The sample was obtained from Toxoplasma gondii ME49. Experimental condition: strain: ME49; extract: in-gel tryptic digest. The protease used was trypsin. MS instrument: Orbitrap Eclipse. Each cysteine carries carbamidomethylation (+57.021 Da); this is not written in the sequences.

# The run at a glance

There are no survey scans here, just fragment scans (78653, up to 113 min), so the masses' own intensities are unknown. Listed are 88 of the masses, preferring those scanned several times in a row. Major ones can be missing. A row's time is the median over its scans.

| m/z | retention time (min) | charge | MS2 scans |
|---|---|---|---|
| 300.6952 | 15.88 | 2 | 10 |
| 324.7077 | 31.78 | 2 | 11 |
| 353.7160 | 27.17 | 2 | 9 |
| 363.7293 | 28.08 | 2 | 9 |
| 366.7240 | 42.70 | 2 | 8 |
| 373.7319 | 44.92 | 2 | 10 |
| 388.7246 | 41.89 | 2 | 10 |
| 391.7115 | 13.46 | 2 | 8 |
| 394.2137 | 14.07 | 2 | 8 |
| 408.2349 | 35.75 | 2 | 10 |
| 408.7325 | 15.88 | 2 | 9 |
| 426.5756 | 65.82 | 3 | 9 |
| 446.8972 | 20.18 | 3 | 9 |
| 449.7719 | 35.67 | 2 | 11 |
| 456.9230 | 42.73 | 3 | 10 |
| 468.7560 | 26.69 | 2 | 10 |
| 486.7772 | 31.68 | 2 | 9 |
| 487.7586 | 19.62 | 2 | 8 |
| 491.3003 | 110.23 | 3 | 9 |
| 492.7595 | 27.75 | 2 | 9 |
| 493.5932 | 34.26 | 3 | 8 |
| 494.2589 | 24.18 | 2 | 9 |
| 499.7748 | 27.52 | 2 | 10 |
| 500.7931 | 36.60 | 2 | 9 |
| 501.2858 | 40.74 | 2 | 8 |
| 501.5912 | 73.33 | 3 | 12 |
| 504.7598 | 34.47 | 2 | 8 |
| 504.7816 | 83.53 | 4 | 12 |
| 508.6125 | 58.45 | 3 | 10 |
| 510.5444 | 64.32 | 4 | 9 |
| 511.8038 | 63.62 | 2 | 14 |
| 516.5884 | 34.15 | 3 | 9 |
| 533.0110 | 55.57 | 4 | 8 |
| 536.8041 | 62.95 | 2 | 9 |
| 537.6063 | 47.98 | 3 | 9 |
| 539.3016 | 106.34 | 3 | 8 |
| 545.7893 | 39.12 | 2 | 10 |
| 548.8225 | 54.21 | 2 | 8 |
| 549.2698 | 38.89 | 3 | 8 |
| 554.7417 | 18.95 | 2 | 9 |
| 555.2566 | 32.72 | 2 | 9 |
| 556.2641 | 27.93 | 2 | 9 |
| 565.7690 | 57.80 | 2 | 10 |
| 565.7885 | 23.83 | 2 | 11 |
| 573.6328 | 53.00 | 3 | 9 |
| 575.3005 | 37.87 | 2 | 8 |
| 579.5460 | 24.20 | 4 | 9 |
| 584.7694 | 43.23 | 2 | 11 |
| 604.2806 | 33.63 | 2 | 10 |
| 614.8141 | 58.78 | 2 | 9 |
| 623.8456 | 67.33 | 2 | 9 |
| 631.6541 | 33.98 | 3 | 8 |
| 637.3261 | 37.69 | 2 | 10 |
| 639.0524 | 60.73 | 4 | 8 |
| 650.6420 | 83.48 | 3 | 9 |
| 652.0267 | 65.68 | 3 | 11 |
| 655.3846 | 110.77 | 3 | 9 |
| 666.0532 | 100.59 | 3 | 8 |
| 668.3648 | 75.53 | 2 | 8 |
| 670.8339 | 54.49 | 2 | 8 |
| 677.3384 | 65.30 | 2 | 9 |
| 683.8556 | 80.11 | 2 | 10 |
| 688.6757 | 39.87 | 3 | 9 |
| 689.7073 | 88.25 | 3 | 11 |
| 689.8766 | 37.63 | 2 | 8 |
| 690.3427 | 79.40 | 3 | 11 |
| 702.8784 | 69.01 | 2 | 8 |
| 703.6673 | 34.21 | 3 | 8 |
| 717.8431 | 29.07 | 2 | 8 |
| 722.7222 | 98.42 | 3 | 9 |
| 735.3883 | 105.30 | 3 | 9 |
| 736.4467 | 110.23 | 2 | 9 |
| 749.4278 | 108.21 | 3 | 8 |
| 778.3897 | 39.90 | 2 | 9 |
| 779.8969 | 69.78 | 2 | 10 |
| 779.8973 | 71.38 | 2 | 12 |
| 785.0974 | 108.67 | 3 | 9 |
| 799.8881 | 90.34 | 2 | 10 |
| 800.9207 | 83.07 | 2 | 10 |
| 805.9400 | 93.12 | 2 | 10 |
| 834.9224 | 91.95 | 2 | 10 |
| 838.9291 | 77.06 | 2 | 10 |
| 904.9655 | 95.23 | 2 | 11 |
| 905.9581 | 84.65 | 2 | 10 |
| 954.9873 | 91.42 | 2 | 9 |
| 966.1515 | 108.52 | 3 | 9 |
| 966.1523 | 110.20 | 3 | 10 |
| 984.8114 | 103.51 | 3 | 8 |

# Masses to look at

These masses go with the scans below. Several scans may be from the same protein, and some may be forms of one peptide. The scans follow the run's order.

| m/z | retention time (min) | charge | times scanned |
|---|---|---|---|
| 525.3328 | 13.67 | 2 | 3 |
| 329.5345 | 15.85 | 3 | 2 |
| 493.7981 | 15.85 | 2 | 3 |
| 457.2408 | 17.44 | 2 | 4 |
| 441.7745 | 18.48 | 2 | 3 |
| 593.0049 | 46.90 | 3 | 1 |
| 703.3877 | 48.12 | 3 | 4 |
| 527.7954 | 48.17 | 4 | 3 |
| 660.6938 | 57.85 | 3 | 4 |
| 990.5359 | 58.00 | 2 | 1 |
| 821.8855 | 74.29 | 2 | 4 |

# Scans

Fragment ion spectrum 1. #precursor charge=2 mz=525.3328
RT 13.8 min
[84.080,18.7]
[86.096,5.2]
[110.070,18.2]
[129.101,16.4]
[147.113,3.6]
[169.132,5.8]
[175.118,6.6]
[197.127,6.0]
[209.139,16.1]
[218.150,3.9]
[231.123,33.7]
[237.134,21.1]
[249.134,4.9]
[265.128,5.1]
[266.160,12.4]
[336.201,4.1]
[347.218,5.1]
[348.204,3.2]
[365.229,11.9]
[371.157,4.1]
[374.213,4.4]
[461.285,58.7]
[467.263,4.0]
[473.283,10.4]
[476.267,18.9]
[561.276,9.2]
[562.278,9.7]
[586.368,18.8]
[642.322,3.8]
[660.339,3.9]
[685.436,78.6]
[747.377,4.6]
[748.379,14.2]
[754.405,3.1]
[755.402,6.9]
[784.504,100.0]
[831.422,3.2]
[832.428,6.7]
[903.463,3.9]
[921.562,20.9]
Assigned peaks: 175.118 y1, 374.213 y3, 473.283 y4, 586.368 y5, 685.436 y6, 784.504 y7, 921.562 y8, 461.285 y8^2, 266.160 b2, 365.229 b3, 249.134 b2-17, 347.218 b3-18, 348.204 b3-17, 209.139 internal-HV-28, 237.134 internal-HV, 336.201 internal-HVV, 84.080 imm. K-17, 86.096 imm. L/I, 110.070 imm. H
Candidate peptides:
1. KHVVLVAQR | firm

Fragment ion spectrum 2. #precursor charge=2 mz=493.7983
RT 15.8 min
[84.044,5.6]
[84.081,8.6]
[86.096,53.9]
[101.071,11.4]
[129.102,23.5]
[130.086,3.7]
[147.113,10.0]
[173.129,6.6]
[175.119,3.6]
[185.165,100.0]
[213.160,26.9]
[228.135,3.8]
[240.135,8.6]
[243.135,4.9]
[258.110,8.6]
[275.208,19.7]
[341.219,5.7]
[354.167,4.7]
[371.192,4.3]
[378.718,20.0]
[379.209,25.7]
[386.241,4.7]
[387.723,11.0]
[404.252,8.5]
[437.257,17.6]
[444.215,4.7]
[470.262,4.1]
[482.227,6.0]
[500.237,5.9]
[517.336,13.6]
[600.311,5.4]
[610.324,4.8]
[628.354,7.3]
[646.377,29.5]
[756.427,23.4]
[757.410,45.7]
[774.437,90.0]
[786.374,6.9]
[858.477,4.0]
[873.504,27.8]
Assigned peaks: 147.113 y1, 275.208 y2, 404.252 y3, 517.336 y4, 646.377 y5, 774.437 y6, 387.723 y6^2, 873.504 y7, 437.257 y7^2, 213.160 b2, 341.219 b3, 470.262 b4, 129.102 y1-18, 130.086 y1-17, 386.241 y3-18, 756.427 y6-18, 757.410 y6-17, 378.718 y6-18^2, 379.209 y6-17^2, 185.165 a2, 228.135 internal-VQ, 243.135 internal-EL, 258.110 internal-QE, 371.192 internal-QEL, 500.237 internal-QELE, 84.044 imm. E-18, 84.081 imm. K-17, 86.096 imm. L/I, 101.071 imm. Q
Candidate peptides:
1. LVQELEKK | firm

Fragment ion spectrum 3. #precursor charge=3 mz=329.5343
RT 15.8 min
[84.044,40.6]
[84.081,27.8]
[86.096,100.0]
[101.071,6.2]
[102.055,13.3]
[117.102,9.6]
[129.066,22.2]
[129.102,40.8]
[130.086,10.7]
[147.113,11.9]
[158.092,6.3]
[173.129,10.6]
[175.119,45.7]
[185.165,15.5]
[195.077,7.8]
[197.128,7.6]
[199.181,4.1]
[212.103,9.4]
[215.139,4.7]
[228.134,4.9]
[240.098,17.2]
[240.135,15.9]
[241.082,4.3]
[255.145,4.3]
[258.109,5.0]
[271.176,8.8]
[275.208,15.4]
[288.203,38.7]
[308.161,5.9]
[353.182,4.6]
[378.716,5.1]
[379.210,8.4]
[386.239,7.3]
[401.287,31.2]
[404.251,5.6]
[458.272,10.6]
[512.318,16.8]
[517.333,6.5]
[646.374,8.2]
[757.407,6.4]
The same neutral mass as scan 2, at another charge and at about the same time. Recurring here: that scan's y1, y2, y3, y4 and y5.
Assigned peaks: 147.113 y1, 275.208 y2, 404.251 y3, 517.333 y4, 646.374 y5, 129.102 y1-18, 130.086 y1-17, 386.239 y3-18, 757.407 y6-17, 378.716 y6-18^2, 379.210 y6-17^2, 185.165 a2, 84.044 imm. E-18, 84.081 imm. K-17, 86.096 imm. L/I, 101.071 imm. Q, 102.055 imm. E
Candidate peptides:
1. LVQELEKK | firm

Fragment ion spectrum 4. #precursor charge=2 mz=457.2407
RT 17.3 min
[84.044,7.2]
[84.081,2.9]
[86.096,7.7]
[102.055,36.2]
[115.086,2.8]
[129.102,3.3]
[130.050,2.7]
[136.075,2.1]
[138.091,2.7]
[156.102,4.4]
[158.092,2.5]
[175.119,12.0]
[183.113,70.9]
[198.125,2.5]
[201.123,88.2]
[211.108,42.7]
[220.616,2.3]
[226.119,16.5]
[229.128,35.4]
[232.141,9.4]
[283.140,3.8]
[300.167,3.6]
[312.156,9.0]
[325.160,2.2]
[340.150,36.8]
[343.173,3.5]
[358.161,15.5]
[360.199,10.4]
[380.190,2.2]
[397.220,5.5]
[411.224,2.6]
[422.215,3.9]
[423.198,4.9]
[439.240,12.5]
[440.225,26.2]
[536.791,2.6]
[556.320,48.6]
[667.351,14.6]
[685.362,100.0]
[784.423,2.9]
Assigned peaks: 175.119 y1, 232.141 y2, 360.199 y3, 229.128 y4^2, 556.320 y5, 685.362 y6, 784.423 y7, 358.161 b3, 158.092 y1-17, 343.173 y3-17, 439.240 y4-18, 440.225 y4-17, 220.616 y4-17^2, 667.351 y6-18, 211.108 b2-18, 340.150 b3-18, 102.055 a1, 201.123 a2, 198.125 internal-PQ-28, 226.119 internal-PQ, 283.140 internal-PQG, 84.044 imm. E-18
Candidate peptides:
1. EVEVPQGR | firm

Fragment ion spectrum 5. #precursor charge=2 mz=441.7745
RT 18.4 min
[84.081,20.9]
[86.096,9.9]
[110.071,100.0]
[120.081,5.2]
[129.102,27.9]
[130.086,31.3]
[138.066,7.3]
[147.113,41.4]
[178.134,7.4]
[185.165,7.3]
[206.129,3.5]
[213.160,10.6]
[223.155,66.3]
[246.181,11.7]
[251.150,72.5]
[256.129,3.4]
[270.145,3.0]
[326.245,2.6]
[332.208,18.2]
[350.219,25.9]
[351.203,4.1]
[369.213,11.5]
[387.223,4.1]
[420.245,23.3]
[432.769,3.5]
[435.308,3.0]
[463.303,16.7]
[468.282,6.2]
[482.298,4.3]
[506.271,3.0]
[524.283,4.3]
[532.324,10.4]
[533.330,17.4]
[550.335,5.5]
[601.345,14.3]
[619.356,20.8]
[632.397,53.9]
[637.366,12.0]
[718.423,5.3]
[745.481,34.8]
Assigned peaks: 147.113 y1, 246.181 y2, 420.245 y4, 533.330 y5, 632.397 y6, 745.481 y7, 251.150 b2, 350.219 b3, 463.303 b4, 550.335 b5, 637.366 b6, 129.102 y1-18, 130.086 y1-17, 332.208 b3-18, 532.324 b5-18, 619.356 b6-18, 718.423 b7-18, 223.155 a2, 435.308 a4, 432.769 prec-18^2, 185.165 internal-LV-28, 213.160 internal-LV, 326.245 internal-LVI, 387.223 internal-VISS, 84.081 imm. K-17, 86.096 imm. L/I, 110.071 imm. H
Candidate peptides:
1. HLVISSVK | firm

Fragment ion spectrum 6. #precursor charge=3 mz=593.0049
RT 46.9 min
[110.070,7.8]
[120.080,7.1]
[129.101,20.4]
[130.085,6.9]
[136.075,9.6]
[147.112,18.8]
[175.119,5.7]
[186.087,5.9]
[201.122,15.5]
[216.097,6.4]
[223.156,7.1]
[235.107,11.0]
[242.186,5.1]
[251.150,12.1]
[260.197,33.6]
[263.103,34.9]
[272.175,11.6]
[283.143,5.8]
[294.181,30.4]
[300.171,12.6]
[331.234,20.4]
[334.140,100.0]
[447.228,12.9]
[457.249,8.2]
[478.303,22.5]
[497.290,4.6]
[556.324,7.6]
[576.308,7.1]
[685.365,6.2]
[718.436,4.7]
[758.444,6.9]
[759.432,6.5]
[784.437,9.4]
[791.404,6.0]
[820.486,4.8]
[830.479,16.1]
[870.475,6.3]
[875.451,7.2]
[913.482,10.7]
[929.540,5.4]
Relative to scan 4, this peptide measures about 863.53 Da heavier. Shared peaks include that scan's y1, y5, y6 and y7.
Assigned peaks: 175.119 y1, 457.249 y4, 556.324 y5, 685.365 y6, 784.437 y7, 913.482 y8, 820.486 y15^2, 251.150 b2, 497.290 b9^2, 718.436 b7-18, 223.156 a2, 110.070 imm. H
Candidate peptides:
1. HLVISSVKEVEVPQGR | firm

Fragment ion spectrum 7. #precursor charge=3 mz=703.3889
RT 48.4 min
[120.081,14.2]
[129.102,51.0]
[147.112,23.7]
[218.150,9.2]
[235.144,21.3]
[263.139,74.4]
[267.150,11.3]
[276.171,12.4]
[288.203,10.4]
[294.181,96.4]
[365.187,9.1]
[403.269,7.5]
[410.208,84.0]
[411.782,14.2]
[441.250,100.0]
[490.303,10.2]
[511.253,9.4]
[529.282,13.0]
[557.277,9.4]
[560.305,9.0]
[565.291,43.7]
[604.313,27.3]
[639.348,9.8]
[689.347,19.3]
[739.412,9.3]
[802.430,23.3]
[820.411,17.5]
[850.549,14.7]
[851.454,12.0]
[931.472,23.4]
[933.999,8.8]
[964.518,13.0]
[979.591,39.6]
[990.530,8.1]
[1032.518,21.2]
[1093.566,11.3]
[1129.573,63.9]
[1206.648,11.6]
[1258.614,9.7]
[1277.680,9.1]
Assigned peaks: 147.112 y1, 218.150 y2, 560.305 y5, 689.347 y6, 802.430 y7, 931.472 y8, 1032.518 y9, 1129.573 y10, 565.291 y10^2, 1258.614 y11, 820.411 y15^2, 933.999 y17^2, 990.530 y18^2, 850.549 b8, 979.591 b9, 490.303 b9^2, 129.102 y1-18, 511.253 internal-PQGVE
Candidate peptides:
1. KIVKPQGVEPTEIENEVAK | firm

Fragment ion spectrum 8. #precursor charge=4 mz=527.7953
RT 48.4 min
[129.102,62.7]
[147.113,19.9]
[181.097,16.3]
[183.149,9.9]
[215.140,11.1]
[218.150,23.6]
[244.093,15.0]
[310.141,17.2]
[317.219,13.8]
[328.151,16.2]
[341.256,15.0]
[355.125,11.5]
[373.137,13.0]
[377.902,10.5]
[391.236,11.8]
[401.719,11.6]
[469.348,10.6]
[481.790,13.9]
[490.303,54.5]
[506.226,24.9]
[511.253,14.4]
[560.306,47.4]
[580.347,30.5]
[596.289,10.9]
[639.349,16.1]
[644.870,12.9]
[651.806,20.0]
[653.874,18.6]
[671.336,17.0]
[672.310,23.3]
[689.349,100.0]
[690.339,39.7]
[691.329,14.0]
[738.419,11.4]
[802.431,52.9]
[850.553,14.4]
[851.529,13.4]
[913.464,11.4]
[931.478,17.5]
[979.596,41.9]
The same neutral mass as scan 7, at another charge and at about the same time. Shared peaks include scan 7's b9, b9^2, y1, y2, y5, y6, y7 and y8.
Assigned peaks: 147.113 y1, 218.150 y2, 317.219 y3, 560.306 y5, 689.349 y6, 802.431 y7, 401.719 y7^2, 931.478 y8, 341.256 b3, 469.348 b4, 850.553 b8, 979.596 b9, 490.303 b9^2, 653.874 b12^2, 129.102 y1-18, 671.336 y6-18, 913.464 y8-18, 481.790 b9-17^2, 580.347 b11-18^2, 644.870 b12-18^2, 244.093 internal-EN, 310.141 internal-EPT-18, 328.151 internal-EPT, 355.125 internal-ENE-18, 373.137 internal-ENE, 511.253 internal-PQGVE
Candidate peptides:
1. KIVKPQGVEPTEIENEVAK | firm

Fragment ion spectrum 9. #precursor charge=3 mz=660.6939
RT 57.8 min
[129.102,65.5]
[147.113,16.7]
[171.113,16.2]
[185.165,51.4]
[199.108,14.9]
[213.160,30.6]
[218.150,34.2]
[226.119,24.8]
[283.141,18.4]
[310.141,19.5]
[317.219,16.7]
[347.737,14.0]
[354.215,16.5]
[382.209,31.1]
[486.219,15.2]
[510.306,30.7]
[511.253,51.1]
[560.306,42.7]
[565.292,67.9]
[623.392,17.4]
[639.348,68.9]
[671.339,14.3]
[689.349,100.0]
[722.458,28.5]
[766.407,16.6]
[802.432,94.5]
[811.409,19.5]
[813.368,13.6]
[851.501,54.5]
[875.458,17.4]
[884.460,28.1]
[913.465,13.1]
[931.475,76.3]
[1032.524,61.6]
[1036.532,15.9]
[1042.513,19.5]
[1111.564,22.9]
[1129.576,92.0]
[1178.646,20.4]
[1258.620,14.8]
Against scan 7, this peptide measures about 128.09 Da lighter. Recurring here: that scan's y5, y6, y7, y8, y9, y10, y10^2 and y11. Shifted by that mass: scan 7's b8 to 722.458 (b7 here), b9 to 851.501 (b8 here).
Assigned peaks: 147.113 y1, 218.150 y2, 317.219 y3, 560.306 y5, 689.349 y6, 802.432 y7, 931.475 y8, 1032.524 y9, 1129.576 y10, 565.292 y10^2, 1258.620 y11, 884.460 y16^2, 213.160 b2, 623.392 b6, 722.458 b7, 851.501 b8, 1178.646 b11, 129.102 y1-18, 671.339 y6-18, 913.465 y8-18, 1111.564 y10-18, 811.409 y15-18^2, 875.458 y16-18^2, 185.165 a2, 171.113 internal-VA, 199.108 internal-PT, 226.119 internal-PQ, 283.141 internal-PQG, 354.215 internal-KPQ, 382.209 internal-PQGV, 486.219 internal-EIEN, 511.253 internal-PQGVE
Candidate peptides:
1. IVKPQGVEPTEIENEVAK | firm

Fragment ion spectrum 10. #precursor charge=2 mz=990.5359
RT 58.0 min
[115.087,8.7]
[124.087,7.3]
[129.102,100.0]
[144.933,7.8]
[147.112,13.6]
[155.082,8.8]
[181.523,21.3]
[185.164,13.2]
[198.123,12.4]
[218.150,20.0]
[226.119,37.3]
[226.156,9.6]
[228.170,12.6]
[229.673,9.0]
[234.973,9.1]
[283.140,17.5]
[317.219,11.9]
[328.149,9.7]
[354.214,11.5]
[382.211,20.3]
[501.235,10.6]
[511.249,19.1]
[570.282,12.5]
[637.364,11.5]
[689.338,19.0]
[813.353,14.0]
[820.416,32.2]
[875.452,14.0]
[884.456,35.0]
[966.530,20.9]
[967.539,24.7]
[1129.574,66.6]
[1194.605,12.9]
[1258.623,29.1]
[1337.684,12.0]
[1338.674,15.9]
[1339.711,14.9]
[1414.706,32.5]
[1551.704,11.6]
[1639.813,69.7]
The same neutral mass as scan 9, at another charge and at about the same time. Recurring here: scan 9's y1, y2, y3, y6, y10, y11 and y16^2.
Assigned peaks: 147.112 y1, 218.150 y2, 317.219 y3, 689.338 y6, 1129.574 y10, 1258.623 y11, 1414.706 y13, 1639.813 y15, 820.416 y15^2, 884.456 y16^2, 129.102 y1-18, 875.452 y16-18^2, 637.364 b12-18^2, 185.164 a2, 198.123 internal-PQ-28, 226.119 internal-PQ, 226.156 internal-KP, 228.170 internal-VK, 283.140 internal-PQG, 328.149 internal-EPT, 354.214 internal-KPQ, 382.211 internal-PQGV, 511.249 internal-PQGVE
Candidate peptides:
1. IVKPQGVEPTEIENEVAK | firm

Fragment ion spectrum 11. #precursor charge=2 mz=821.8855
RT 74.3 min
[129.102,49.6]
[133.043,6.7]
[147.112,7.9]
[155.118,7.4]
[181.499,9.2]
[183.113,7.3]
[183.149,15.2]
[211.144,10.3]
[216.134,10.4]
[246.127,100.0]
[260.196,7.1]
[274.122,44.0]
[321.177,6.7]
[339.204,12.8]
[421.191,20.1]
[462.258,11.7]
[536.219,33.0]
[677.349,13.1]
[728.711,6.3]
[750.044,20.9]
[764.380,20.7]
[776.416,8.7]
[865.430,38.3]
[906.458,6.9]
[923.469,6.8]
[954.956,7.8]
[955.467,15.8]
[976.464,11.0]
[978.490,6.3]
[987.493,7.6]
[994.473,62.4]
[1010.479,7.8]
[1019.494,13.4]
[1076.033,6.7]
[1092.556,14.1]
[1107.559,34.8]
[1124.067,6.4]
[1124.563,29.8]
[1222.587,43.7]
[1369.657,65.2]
Assigned peaks: 147.112 y1, 260.196 y2, 462.258 y4, 677.349 y6, 764.380 y7, 865.430 y8, 994.473 y9, 1107.559 y10, 1222.587 y11, 1369.657 y12, 274.122 b2, 421.191 b3, 536.219 b4, 129.102 y1-18, 976.464 y9-18, 133.043 a1, 246.127 a2
Candidate peptides:
1. CLFDIETSSQSDLK | firm

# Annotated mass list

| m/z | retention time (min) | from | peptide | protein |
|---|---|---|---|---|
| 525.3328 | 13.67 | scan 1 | KHVVLVAQR | RPS7 |
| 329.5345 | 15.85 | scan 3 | LVQELEKK | RPS7 |
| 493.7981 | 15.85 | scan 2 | LVQELEKK | RPS7 |
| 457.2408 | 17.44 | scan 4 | EVEVPQGR | RPS7 |
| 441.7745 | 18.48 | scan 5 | HLVISSVK | RPS7 |
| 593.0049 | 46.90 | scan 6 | HLVISSVKEVEVPQGR | RPS7 |
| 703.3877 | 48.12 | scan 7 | KIVKPQGVEPTEIENEVAK | RPS7 |
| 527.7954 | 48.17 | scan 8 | KIVKPQGVEPTEIENEVAK | RPS7 |
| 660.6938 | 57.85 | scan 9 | IVKPQGVEPTEIENEVAK | RPS7 |
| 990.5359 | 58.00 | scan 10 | IVKPQGVEPTEIENEVAK | RPS7 |
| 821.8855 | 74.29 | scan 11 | CLFDIETSSQSDLK | RPS7 |

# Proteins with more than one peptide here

- Scans 1, 2, 3, 4, 5, 6, 7, 8, 9, 10 and 11: 8 peptides of 40S ribosomal protein S7 (RPS7, A0A125YZ19). These scans cover residues 7-39, 44-59, 83-90 and 93-101 of its 196 residues.